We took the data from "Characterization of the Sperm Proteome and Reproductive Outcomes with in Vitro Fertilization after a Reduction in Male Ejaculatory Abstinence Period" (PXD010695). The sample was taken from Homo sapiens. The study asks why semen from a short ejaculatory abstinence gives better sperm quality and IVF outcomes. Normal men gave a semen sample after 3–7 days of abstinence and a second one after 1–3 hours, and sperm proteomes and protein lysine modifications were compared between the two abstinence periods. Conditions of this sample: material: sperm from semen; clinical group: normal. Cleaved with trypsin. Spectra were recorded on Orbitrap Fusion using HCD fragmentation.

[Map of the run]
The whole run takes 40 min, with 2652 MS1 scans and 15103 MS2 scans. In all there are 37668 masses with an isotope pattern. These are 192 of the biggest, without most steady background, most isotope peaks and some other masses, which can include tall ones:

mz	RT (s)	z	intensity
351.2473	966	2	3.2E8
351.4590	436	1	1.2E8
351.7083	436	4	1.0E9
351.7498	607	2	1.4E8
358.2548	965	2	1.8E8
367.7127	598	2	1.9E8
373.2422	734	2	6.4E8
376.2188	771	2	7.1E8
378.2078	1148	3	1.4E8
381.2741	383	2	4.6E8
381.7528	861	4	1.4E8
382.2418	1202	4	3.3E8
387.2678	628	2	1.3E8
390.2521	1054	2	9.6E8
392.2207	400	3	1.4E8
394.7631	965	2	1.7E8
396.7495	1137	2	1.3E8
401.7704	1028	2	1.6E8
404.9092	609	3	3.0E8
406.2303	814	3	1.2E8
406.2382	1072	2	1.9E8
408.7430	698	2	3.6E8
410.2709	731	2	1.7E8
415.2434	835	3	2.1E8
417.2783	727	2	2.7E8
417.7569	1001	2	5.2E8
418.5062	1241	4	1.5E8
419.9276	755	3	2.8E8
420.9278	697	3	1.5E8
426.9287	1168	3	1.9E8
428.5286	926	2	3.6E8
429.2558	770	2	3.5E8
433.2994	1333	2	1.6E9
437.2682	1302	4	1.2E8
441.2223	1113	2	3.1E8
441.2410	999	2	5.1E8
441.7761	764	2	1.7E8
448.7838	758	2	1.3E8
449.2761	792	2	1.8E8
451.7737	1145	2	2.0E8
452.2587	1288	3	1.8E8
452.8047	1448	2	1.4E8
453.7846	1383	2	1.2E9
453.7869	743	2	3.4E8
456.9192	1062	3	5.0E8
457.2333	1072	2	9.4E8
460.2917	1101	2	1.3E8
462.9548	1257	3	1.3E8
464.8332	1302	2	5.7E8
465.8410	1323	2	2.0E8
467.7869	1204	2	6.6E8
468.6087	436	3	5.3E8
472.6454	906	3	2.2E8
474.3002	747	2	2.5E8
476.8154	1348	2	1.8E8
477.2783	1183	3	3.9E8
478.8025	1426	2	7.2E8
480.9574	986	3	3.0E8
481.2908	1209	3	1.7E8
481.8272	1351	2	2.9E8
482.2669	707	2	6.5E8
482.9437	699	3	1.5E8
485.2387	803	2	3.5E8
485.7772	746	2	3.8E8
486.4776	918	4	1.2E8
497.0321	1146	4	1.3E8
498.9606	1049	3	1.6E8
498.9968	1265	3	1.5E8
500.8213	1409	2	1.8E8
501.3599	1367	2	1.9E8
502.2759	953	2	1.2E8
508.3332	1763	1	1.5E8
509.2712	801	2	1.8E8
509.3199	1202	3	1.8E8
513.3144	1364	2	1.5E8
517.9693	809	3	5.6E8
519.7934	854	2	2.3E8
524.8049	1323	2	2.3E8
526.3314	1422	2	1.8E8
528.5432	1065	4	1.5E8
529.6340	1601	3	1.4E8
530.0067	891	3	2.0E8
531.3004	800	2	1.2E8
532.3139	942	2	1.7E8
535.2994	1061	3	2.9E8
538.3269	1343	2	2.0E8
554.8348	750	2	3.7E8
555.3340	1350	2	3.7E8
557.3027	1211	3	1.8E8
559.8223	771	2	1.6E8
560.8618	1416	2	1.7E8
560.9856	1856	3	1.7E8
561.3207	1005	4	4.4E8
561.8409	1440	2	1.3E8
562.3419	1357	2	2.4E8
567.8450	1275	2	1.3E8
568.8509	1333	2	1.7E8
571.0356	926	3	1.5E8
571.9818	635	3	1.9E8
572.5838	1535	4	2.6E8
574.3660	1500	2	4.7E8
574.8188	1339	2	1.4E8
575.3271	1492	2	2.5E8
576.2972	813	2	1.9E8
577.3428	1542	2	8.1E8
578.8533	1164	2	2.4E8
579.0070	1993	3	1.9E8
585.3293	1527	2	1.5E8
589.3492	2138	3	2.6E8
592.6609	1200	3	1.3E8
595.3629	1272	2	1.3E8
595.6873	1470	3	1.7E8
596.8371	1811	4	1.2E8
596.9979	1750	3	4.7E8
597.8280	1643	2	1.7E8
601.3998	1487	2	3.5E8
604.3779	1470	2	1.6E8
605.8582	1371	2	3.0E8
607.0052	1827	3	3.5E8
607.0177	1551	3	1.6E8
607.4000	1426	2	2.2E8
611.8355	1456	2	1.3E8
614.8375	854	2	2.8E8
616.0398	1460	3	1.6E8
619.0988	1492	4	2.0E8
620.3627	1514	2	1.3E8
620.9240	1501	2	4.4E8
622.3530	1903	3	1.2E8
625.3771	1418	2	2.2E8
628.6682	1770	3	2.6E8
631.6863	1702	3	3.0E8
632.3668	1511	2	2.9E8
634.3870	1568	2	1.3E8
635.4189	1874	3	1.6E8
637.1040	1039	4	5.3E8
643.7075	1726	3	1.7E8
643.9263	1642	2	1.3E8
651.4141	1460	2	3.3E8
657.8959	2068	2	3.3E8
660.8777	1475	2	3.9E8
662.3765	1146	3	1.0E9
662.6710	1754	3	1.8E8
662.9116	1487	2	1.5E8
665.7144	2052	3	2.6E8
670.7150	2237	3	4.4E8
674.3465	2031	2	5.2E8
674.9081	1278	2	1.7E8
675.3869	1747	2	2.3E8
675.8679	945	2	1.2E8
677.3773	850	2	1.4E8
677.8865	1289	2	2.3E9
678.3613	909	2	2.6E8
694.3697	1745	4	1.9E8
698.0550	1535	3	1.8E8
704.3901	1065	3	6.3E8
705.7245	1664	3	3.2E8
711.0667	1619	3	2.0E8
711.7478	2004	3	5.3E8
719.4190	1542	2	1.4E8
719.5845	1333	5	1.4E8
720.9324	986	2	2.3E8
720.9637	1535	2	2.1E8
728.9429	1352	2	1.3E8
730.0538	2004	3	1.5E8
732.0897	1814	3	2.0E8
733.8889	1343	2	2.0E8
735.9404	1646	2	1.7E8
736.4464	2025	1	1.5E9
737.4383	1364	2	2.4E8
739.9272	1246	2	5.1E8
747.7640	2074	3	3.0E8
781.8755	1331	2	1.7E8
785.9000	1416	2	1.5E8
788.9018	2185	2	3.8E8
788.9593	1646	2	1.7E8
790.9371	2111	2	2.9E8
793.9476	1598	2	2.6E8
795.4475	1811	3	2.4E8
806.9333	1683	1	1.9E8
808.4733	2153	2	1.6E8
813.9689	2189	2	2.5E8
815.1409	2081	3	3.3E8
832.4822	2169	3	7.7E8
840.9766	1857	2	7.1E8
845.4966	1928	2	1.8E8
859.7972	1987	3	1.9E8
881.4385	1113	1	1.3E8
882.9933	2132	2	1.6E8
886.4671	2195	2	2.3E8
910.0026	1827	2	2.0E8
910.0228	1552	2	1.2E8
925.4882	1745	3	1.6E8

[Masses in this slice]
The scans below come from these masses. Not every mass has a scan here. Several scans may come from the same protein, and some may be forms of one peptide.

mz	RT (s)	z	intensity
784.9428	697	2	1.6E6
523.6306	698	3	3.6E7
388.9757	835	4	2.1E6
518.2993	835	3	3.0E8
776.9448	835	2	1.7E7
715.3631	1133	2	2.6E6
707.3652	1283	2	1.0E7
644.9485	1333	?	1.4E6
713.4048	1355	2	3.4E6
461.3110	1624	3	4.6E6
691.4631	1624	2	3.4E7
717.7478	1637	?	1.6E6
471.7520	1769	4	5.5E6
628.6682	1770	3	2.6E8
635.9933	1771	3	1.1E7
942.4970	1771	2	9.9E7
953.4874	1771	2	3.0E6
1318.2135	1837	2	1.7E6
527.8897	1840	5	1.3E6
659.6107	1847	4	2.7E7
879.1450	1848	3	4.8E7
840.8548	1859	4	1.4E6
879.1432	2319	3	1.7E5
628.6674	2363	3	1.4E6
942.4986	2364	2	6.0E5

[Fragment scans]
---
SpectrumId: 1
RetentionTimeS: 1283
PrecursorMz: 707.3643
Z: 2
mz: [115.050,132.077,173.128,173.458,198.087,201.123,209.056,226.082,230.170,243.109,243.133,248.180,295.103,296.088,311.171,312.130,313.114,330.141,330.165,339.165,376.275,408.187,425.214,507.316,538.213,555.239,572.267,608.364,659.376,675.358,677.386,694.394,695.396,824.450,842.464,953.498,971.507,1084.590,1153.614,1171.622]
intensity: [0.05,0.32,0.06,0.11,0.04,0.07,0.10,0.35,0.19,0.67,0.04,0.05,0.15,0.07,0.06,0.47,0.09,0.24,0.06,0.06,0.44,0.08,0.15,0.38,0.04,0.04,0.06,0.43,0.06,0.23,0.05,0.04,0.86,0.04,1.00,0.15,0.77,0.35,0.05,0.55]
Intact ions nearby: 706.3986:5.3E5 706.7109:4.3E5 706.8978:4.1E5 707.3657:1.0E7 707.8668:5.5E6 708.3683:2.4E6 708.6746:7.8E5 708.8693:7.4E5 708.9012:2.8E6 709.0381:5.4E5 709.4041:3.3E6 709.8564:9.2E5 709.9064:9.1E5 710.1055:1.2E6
Top hit: NQSLEFSTMK[+229.1629]
P(correct): 99%
Source protein: A-kinase anchor protein 4 (AKAP4, Q5JQC9)
Interpreted peaks:
mz,ion
842.464,y5
695.396,y4
971.507,y6
243.109,b2
1171.622,y8
312.130,b3-H2O
376.275,y1
608.364,y3
507.316,y2
226.082,b2-NH3
1084.590,y7
330.141,b3
230.170,cleaved tag
953.498,y6-H2O
425.214,b4-H2O
313.114,b3-NH3
201.123,int. SL
330.165,int. SLE
173.128,int. SL-CO
572.267,b5
1153.614,y8-H2O
677.386,y4-H2O
243.133,int. LE
555.239,b5-NH3
824.450,y5-H2O

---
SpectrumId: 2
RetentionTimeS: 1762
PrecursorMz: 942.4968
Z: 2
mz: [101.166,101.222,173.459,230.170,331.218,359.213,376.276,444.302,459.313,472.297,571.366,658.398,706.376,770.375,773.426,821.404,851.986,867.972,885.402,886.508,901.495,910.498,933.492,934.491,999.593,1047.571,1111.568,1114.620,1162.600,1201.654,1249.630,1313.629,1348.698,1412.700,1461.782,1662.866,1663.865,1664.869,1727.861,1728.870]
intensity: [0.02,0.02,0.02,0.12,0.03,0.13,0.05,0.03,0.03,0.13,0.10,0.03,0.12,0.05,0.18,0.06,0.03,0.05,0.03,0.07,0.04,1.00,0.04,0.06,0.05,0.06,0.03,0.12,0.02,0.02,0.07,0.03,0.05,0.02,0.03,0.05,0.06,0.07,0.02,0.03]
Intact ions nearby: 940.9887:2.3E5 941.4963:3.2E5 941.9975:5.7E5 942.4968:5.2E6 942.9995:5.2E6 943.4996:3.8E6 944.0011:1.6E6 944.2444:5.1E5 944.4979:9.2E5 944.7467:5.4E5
Top hit: [+229.1629]-EIVSDLIDSC[+57.0215]M[+15.9949]K[+229.1629]
P(correct): 99%
Source protein: A-kinase anchor protein 4 (AKAP4, Q5JQC9)
Interpreted peaks:
mz,ion
910.498,prec-CH4SO^2
773.426,b5
359.213,b1
472.297,b2
230.170,cleaved tag
1114.620,b8
706.376,y4-CH4SO
571.366,b3
886.508,b6
1249.630,y9-CH4SO
1047.571,y7-CH4SO
821.404,y5-CH4SO
934.491,y6-CH4SO
770.375,y4
999.593,b7
376.276,y1
1348.698,y10-CH4SO
933.492,prec-H2O^2
331.218,a1
658.398,b4
444.302,a2
1461.782,y11-CH4SO
885.402,y5
1313.629,y9
1111.568,y7
459.313,y2-CH4SO
1162.600,y8-CH4SO
1412.700,y10
1201.654,b9

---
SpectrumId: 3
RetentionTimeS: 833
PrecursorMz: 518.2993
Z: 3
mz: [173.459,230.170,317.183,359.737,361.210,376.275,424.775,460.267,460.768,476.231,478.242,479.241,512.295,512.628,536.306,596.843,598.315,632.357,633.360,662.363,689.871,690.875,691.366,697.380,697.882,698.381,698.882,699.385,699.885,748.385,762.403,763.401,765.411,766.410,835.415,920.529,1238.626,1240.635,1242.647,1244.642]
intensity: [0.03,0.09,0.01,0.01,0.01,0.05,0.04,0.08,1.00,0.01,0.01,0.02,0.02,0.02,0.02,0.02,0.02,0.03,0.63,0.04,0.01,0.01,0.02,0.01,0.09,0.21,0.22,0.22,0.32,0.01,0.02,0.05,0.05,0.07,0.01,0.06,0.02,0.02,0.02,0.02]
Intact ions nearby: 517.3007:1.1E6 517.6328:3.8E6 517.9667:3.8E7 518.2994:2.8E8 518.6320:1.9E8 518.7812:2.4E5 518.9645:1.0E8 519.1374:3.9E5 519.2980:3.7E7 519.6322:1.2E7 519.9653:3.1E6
Top hit: [+229.1629]-MK[+229.1629]SDPC[+57.0215]K[+229.1629]
P(correct): 99%
Source protein: A-kinase anchor protein 4 (AKAP4, Q5JQC9)
Interpreted peaks:
mz,ion
460.768,b4^2
633.360,y3
230.170,cleaved tag
920.529,b4
376.275,y1
596.843,y6^2
536.306,y2
512.628,prec-NH3^3
512.295,prec-H2O^3
317.183,y3^2
361.210,b1
835.415,y5
359.737,b2^2
748.385,y4

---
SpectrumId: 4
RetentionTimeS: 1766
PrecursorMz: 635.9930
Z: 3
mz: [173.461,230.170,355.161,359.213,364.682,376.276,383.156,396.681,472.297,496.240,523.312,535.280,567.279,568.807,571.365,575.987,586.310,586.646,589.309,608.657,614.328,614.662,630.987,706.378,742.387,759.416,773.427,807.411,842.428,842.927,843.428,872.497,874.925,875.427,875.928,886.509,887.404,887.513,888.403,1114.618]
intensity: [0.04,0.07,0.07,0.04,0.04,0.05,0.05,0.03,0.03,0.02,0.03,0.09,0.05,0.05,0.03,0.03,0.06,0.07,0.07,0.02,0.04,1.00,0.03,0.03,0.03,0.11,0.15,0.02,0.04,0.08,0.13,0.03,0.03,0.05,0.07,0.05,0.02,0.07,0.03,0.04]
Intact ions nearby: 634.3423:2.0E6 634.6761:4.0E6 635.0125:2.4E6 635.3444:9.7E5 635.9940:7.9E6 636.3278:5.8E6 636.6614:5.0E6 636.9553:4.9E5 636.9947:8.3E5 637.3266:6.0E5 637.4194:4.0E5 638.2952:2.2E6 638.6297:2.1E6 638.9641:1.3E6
Top hit: not identified

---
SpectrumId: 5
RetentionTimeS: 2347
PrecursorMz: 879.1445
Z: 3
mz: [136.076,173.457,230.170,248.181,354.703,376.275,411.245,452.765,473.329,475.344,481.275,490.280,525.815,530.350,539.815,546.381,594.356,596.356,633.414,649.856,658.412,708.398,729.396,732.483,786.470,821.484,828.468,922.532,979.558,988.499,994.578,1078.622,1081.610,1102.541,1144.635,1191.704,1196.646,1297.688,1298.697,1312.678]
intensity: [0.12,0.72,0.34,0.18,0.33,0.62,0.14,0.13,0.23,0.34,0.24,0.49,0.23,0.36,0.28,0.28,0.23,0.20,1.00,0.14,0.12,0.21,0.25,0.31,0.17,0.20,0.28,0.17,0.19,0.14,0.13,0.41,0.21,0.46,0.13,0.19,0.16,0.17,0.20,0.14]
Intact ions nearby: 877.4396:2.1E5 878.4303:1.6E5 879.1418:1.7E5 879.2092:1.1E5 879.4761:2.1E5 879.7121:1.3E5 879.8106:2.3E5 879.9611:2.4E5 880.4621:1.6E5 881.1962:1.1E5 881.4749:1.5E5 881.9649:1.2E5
Top hit: [+229.1629]-NLHNITGVLM[+15.9949]TDSDFVSAVK[+229.1629]
P(correct): 98%
Source protein: A-kinase anchor protein 4 (AKAP4, Q5JQC9)
Interpreted peaks:
mz,ion
633.414,y4
376.275,y1
490.280,b7^2
1078.622,b8
230.170,cleaved tag
475.344,y2
354.703,b4^2
732.483,y5
539.815,b8^2
546.381,y3
481.275,b7-H2O^2
594.356,b3
708.398,b4
1081.610,y8
821.484,b5
1298.697,y10 13C
596.356,b9^2
1191.704,b9
979.558,b7
1297.688,y10
922.532,b6
1196.646,y9
411.245,b5^2
994.578,y7
452.765,b6-H2O^2

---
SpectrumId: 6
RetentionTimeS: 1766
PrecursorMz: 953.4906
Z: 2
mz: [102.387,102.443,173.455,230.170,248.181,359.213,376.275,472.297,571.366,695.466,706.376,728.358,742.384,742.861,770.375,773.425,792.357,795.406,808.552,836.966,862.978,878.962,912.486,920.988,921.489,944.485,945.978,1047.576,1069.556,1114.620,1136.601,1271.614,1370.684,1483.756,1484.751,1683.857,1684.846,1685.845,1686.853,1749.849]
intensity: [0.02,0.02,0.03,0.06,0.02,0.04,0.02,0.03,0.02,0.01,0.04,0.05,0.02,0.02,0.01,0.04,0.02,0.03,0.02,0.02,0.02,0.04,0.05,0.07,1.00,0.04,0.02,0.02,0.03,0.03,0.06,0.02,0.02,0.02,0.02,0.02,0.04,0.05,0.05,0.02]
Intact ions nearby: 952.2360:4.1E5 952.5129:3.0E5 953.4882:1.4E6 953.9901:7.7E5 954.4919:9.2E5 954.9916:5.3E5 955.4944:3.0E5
Top hit: [+229.1629]-EIVSDLIDSC[+57.0215]M[+15.9949]K[+229.1629] with a sodium ion in place of a proton (+21.982 Da); the site is not settled
P(correct): 40%
Could also be: something else 60%
Source protein: A-kinase anchor protein 4 (AKAP4, Q5JQC9), if the peptide is right
Interpreted peaks:
mz,ion
921.489,prec-CH4SO^2
1136.601,b8
230.170,cleaved tag
773.425,b5
944.485,prec-H2O^2
359.213,b1
706.376,y4-CH4SO
1069.556,y7-CH4SO
472.297,b2
376.275,y1
1370.684,y10-CH4SO
1271.614,y9-CH4SO
1484.751,y11-CH4SO 13C
1483.756,y11-CH4SO
571.366,b3
770.375,y4

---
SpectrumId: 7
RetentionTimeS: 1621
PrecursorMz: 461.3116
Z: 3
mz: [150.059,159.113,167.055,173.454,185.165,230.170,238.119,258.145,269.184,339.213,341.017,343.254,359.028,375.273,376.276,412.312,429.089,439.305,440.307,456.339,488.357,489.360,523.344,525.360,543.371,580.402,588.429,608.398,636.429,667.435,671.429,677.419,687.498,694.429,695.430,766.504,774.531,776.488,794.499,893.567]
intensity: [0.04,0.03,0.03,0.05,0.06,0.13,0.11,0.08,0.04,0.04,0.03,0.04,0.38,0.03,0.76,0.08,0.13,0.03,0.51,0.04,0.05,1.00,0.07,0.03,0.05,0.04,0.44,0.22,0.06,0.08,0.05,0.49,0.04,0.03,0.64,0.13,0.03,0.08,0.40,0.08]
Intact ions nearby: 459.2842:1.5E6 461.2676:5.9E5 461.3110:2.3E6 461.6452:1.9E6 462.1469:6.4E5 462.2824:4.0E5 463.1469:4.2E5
Top hit: [+229.1629]-PIPASVVLK[+229.1629]
P(correct): 99%
Source protein: A-kinase anchor protein 4 (AKAP4, Q5JQC9)
Interpreted peaks:
mz,ion
489.360,y2
376.276,y1
695.430,b5
440.307,b2
677.419,b5-H2O
588.429,y3
794.499,b6
608.398,b4
230.170,cleaved tag
766.504,a6
667.435,a5
258.145,int. ASV
412.312,a2
893.567,b7
776.488,b6-H2O
580.402,a4
687.498,y4
774.531,y5

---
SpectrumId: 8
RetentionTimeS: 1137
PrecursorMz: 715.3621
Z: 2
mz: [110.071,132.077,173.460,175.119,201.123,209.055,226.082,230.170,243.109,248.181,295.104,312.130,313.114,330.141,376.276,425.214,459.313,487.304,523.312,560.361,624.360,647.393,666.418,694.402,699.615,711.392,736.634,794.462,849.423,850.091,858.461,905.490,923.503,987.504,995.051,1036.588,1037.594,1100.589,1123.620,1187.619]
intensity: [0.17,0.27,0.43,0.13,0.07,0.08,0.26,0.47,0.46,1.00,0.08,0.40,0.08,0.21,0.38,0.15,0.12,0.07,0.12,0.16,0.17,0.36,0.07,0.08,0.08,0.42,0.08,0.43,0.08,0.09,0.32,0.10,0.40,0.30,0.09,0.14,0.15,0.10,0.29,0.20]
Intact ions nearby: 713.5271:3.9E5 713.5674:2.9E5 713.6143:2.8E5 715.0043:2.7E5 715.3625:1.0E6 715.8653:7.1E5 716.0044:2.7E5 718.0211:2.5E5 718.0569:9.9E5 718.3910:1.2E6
Against scan 1, the neutral mass is about 16.00 Da heavier. Recurring here: scan 1's b2, b3 and y1. Shifted by that mass: scan 1's y2 to 523.312, y3 to 624.360, y4 to 711.392, y5 to 858.461, y6 to 987.504.
Top hit: NQSLEFSTM[+15.9949]K[+229.1629]
P(correct): 99%
Source protein: A-kinase anchor protein 4 (AKAP4, Q5JQC9)
Interpreted peaks:
mz,ion
230.170,cleaved tag
243.109,b2
794.462,y5-CH4SO
711.392,y4
312.130,b3-H2O
923.503,y6-CH4SO
376.276,y1
647.393,y4-CH4SO
858.461,y5
987.504,y6
1123.620,y8-CH4SO
226.082,b2-NH3
330.141,b3
1187.619,y8
624.360,y3
560.361,y3-CH4SO
425.214,b4-H2O
1037.594,y7-CH4SO 13C
1036.588,y7-CH4SO
459.313,y2-CH4SO
523.312,y2
1100.589,y7
313.114,b3-NH3

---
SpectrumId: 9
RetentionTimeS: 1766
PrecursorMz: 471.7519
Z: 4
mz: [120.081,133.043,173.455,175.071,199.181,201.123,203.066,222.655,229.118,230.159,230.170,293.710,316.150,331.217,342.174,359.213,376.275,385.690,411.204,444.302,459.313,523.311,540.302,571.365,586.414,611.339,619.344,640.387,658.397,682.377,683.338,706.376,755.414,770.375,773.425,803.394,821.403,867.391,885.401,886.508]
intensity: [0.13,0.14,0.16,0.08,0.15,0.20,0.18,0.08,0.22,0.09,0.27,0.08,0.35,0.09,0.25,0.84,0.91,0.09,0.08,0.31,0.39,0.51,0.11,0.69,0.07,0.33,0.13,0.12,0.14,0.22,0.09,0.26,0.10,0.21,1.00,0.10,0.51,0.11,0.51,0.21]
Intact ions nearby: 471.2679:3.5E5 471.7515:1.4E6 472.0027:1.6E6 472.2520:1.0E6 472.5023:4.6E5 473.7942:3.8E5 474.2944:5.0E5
Same neutral mass as scan 2, at another charge and at about the same time. The peaks in common include that scan's b1, b3, b4, b5, b6, y1, y4 and y5.
Top hit: [+229.1629]-EIVSDLIDSC[+57.0215]M[+15.9949]K[+229.1629]
P(correct): 99%
Source protein: A-kinase anchor protein 4 (AKAP4, Q5JQC9)
Interpreted peaks:
mz,ion
773.425,b5
376.275,y1
359.213,b1
571.365,b3
821.403,y5-CH4SO
885.401,y5
523.311,y2
459.313,y2-CH4SO
316.150,int. SDL
444.302,a2
230.170,cleaved tag
706.376,y4-CH4SO
342.174,y3^2
229.118,int. DL
886.508,b6
770.375,y4
201.123,int. DL-CO
203.066,int. SD
658.397,b4
133.043,immonium C(cam)
619.344,y3-CH4SO
640.387,b4-H2O
867.391,y5-H2O
755.414,b5-H2O
331.217,a1
683.338,y3
385.690,y4^2
175.071,int. SD-CO

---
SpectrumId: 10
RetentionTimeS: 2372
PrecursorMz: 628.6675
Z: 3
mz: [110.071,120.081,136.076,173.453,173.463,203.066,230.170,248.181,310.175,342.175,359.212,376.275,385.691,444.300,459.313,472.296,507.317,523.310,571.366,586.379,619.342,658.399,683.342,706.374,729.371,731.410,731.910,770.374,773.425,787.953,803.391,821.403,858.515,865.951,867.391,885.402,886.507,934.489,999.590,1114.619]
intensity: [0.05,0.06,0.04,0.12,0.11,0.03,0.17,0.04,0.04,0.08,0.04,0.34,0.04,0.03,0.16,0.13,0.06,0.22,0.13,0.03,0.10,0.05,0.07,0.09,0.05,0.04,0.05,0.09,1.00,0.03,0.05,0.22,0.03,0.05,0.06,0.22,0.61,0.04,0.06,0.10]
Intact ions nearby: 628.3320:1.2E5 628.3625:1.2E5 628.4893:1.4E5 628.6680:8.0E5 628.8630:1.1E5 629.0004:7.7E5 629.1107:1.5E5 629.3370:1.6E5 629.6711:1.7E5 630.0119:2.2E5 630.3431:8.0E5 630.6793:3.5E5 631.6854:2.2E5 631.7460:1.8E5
Same neutral mass as scan 2, in a different charge state, but 10 min later. Recurring here: that scan's b4, b5, b6, b7, b8, y1, y4 and y5.
Top hit: [+229.1629]-EIVSDLIDSC[+57.0215]M[+15.9949]K[+229.1629]
P(correct): 99%
Source protein: A-kinase anchor protein 4 (AKAP4, Q5JQC9)
Interpreted peaks:
mz,ion
773.425,b5
886.507,b6
376.275,y1
523.310,y2
885.402,y5
821.403,y5-CH4SO
230.170,cleaved tag
459.313,y2-CH4SO
472.296,b2
571.366,b3
619.342,y3-CH4SO
1114.619,b8
706.374,y4-CH4SO
770.374,y4
342.175,y3^2
683.342,y3
999.590,b7
867.391,y5-H2O
658.399,b4
310.175,y3-CH4SO^2
934.489,y6-CH4SO
359.212,b1
385.691,y4^2
203.066,int. SD
444.300,a2
858.515,a6

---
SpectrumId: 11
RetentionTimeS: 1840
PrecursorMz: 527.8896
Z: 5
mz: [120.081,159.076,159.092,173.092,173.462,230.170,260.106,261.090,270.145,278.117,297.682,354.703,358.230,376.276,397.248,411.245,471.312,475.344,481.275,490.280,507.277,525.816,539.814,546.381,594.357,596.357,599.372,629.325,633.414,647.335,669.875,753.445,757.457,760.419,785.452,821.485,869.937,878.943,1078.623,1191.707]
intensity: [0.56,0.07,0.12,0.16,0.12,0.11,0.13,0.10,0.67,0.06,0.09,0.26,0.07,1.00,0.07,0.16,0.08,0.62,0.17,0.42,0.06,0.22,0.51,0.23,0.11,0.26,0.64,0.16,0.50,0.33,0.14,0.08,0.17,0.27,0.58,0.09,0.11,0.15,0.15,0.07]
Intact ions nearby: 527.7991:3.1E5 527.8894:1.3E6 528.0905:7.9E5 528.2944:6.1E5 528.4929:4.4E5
The same neutral mass as scan 5, at another charge, but 8 min earlier. Shared peaks include scan 5's b8, b8^2, b9, b9^2, y1, y2, y3 and y4.
Top hit: [+229.1629]-NLHNITGVLM[+15.9949]TDSDFVSAVK[+229.1629]
P(correct): 99%
Source protein: A-kinase anchor protein 4 (AKAP4, Q5JQC9)
Interpreted peaks:
mz,ion
376.276,y1
475.344,y2
120.081,immonium F
539.814,b8^2
633.414,y4
490.280,b7^2
596.357,b9^2
354.703,b4^2
546.381,y3
481.275,b7-H2O^2
411.245,b5^2
1078.623,b8
878.943,b14^2
669.875,b10^2
869.937,b14-H2O^2
230.170,cleaved tag
594.357,b3
297.682,b3^2
821.485,b5
1191.707,b9
159.076,int. TG
358.230,y5-NH3^2

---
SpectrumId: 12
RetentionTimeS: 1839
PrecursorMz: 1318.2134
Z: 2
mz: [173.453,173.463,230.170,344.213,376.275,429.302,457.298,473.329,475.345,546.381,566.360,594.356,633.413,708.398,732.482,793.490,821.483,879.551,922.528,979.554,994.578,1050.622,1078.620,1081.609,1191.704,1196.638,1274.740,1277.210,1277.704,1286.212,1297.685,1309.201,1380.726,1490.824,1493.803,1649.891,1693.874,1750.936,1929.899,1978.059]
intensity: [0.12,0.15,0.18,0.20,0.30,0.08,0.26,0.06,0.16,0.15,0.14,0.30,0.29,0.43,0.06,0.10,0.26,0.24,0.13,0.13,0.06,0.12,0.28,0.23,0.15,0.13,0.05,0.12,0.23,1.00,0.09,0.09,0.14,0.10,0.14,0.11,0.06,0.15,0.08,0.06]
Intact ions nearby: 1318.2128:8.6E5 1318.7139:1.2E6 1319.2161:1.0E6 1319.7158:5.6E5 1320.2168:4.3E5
Same neutral mass as scan 5, at another charge, but 8 min earlier. The peaks in common include that scan's y2, y3, y4, y5, y7, y8, y9 and y10.
Top hit: [+229.1629]-NLHNITGVLM[+15.9949]TDSDFVSAVK[+229.1629]
P(correct): 99%
Source protein: A-kinase anchor protein 4 (AKAP4, Q5JQC9)
Interpreted peaks:
mz,ion
1286.212,prec-CH4SO^2
708.398,b4
594.356,b3
376.275,y1
633.413,y4
1078.620,b8
821.483,b5
457.298,b2
879.551,y6
1081.609,y8
344.213,b1
230.170,cleaved tag
475.345,y2
546.381,y3
1191.704,b9
1750.936,y15-CH4SO
1380.726,y11-CH4SO
1493.803,y12-CH4SO
566.360,a3
1196.638,y9
922.528,b6
979.554,b7
1050.622,a8
1649.891,y14-CH4SO
793.490,a5
1490.824,b12-CH4SO
1309.201,prec-H2O^2
1297.685,y10
429.302,a2
1978.059,y17-CH4SO
732.482,y5
994.578,y7
1274.740,b10-CH4SO

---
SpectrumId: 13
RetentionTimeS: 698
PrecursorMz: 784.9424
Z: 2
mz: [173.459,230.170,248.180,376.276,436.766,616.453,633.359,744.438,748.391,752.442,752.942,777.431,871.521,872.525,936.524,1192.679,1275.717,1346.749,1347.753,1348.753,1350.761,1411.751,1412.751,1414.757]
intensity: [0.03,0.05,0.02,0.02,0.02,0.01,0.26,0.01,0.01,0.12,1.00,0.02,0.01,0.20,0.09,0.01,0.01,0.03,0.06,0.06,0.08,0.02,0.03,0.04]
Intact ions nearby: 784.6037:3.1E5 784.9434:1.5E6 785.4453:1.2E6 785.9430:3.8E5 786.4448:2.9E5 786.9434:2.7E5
Relative to scan 3, the neutral mass is about 15.99 Da heavier. Recurring here: scan 3's y1, y3 and y4. Moved by the same mass: that scan's b4 to 936.524.
Top hit: [+229.1629]-M[+15.9949]K[+229.1629]SDPC[+57.0215]K[+229.1629]
P(correct): 99%
Source protein: A-kinase anchor protein 4 (AKAP4, Q5JQC9)
Interpreted peaks:
mz,ion
752.942,prec-CH4SO^2
633.359,y3
872.525,b4-CH4SO
936.524,b4
230.170,cleaved tag
376.276,y1
748.391,y4
1192.679,y6

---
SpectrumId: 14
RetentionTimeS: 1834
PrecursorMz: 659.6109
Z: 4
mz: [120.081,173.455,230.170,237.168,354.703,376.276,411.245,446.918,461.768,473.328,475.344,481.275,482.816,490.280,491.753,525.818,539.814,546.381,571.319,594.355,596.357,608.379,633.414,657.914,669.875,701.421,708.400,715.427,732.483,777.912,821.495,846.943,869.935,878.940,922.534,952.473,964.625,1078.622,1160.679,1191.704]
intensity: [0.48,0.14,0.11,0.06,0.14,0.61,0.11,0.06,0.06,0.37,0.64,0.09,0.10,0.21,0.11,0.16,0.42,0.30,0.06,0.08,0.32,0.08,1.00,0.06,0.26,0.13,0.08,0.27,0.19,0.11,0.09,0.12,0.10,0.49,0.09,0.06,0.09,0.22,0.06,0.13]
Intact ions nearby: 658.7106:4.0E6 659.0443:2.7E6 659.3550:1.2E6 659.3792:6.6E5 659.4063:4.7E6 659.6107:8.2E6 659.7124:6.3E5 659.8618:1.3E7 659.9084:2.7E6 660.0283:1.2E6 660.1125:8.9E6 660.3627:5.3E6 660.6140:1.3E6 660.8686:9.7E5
Same neutral mass as scan 12, in a different charge state and at about the same time. Recurring here: scan 12's b6, b8, b9, y1, y2, y3, y4 and y5.
Top hit: [+229.1629]-NLHNITGVLM[+15.9949]TDSDFVSAVK[+229.1629]
P(correct): 99%
Source protein: A-kinase anchor protein 4 (AKAP4, Q5JQC9)
Interpreted peaks:
mz,ion
633.414,y4
475.344,y2
376.276,y1
878.940,b14^2
120.081,immonium F
539.814,b8^2
596.357,b9^2
546.381,y3
669.875,b10^2
1078.622,b8
490.280,b7^2
732.483,y5
354.703,b4^2
1191.704,b9
230.170,cleaved tag
777.912,b12^2
411.245,b5^2
869.935,b14-H2O^2
481.275,b7-H2O^2
922.534,b6
594.355,b3
708.400,b4
461.768,b6^2
952.473,b15^2

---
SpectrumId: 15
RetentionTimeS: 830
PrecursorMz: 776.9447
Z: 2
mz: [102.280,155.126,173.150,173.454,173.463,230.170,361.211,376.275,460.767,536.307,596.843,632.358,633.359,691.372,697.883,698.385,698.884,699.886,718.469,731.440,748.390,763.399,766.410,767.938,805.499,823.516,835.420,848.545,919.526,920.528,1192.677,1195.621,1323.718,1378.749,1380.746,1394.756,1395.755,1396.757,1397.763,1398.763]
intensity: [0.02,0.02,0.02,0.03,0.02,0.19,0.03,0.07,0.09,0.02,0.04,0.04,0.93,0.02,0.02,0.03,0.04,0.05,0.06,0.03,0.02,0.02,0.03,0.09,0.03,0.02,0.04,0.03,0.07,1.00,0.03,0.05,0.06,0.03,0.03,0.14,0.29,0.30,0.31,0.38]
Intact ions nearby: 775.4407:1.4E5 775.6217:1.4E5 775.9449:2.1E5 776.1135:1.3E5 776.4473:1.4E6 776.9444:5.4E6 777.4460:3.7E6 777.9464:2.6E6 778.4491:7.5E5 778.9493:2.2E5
The same neutral mass as scan 3, at another charge and at about the same time. Shared peaks include scan 3's b4, b4^2, y1, y2, y3, y4, y5 and y6^2.
Top hit: [+229.1629]-MK[+229.1629]SDPC[+57.0215]K[+229.1629]
P(correct): 99%
Source protein: A-kinase anchor protein 4 (AKAP4, Q5JQC9)
Interpreted peaks:
mz,ion
920.528,b4
633.359,y3
230.170,cleaved tag
460.767,b4^2
767.938,prec-H2O^2
376.275,y1
718.469,b2
835.420,y5
596.843,y6^2
1192.677,y6
805.499,b3
361.211,b1
536.307,y2
748.390,y4

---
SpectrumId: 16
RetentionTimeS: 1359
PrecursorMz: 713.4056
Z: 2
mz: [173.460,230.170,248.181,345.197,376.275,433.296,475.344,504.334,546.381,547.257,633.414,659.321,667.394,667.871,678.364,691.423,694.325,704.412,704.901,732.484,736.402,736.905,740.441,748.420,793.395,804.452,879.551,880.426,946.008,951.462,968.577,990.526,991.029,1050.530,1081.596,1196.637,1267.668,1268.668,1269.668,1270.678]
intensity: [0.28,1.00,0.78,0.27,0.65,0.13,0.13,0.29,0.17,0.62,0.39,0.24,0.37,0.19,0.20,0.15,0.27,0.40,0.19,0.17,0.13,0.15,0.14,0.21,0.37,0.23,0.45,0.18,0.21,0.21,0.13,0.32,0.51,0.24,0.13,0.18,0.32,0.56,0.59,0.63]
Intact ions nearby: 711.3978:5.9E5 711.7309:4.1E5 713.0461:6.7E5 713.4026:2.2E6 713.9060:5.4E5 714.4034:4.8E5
Against scan 11, the neutral mass is about 1209.61 Da lighter. Recurring here: scan 11's y1, y2, y3 and y4.
Top hit: [+229.1629]-DSDFVSAVK[+229.1629]
P(correct): 99%
Source protein: A-kinase anchor protein 4 (AKAP4, Q5JQC9)
Interpreted peaks:
mz,ion
230.170,cleaved tag
376.275,y1
547.257,b3
879.551,y6
633.414,y4
793.395,b5
694.325,b4
345.197,b1
1050.530,b8
951.462,b7
880.426,b6
732.484,y5
546.381,y3
475.344,y2

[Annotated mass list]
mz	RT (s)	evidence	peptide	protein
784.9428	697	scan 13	[+229.1629]-M[+15.9949]K[+229.1629]SDPC[+57.0215]K[+229.1629]	AKAP4
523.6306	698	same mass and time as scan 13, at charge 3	[+229.1629]-M[+15.9949]K[+229.1629]SDPC[+57.0215]K[+229.1629]	AKAP4
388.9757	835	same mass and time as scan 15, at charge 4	[+229.1629]-MK[+229.1629]SDPC[+57.0215]K[+229.1629]	AKAP4
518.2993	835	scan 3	[+229.1629]-MK[+229.1629]SDPC[+57.0215]K[+229.1629]	AKAP4
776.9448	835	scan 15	[+229.1629]-MK[+229.1629]SDPC[+57.0215]K[+229.1629]	AKAP4
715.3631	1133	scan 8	NQSLEFSTM[+15.9949]K[+229.1629]	AKAP4
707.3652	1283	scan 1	NQSLEFSTMK[+229.1629]	AKAP4
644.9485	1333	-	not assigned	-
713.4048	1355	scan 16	[+229.1629]-DSDFVSAVK[+229.1629]	AKAP4
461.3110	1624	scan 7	[+229.1629]-PIPASVVLK[+229.1629]	AKAP4
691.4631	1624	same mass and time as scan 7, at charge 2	[+229.1629]-PIPASVVLK[+229.1629]	AKAP4
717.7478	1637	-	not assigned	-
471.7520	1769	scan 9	[+229.1629]-EIVSDLIDSC[+57.0215]M[+15.9949]K[+229.1629]	AKAP4
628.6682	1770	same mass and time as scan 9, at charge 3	[+229.1629]-EIVSDLIDSC[+57.0215]M[+15.9949]K[+229.1629]	AKAP4
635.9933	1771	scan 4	not assigned	-
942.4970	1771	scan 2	[+229.1629]-EIVSDLIDSC[+57.0215]M[+15.9949]K[+229.1629]	AKAP4
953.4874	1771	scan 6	[+229.1629]-EIVSDLIDSC[+57.0215]M[+15.9949]K[+229.1629] plus a sodium ion in place of a proton (+21.982 Da), site not determined (only a guess)	AKAP4, if the peptide is right
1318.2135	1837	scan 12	[+229.1629]-NLHNITGVLM[+15.9949]TDSDFVSAVK[+229.1629]	AKAP4
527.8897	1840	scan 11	[+229.1629]-NLHNITGVLM[+15.9949]TDSDFVSAVK[+229.1629]	AKAP4
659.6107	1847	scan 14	[+229.1629]-NLHNITGVLM[+15.9949]TDSDFVSAVK[+229.1629]	AKAP4
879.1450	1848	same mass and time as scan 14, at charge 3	[+229.1629]-NLHNITGVLM[+15.9949]TDSDFVSAVK[+229.1629]	AKAP4
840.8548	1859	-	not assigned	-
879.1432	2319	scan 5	[+229.1629]-NLHNITGVLM[+15.9949]TDSDFVSAVK[+229.1629]	AKAP4
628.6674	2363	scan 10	[+229.1629]-EIVSDLIDSC[+57.0215]M[+15.9949]K[+229.1629]	AKAP4
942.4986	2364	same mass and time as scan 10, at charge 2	[+229.1629]-EIVSDLIDSC[+57.0215]M[+15.9949]K[+229.1629]	AKAP4

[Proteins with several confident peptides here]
- Scans 1, 2, 3, 5, 7, 8, 9, 10, 11, 12, 13, 14, 15 and 16: 6 peptides of A-kinase anchor protein 4 (AKAP4, Q5JQC9). These scans cover residues 360-368, 377-408, 462-471 and 482-488 of its 854 residues. Scan 6 may belong here too.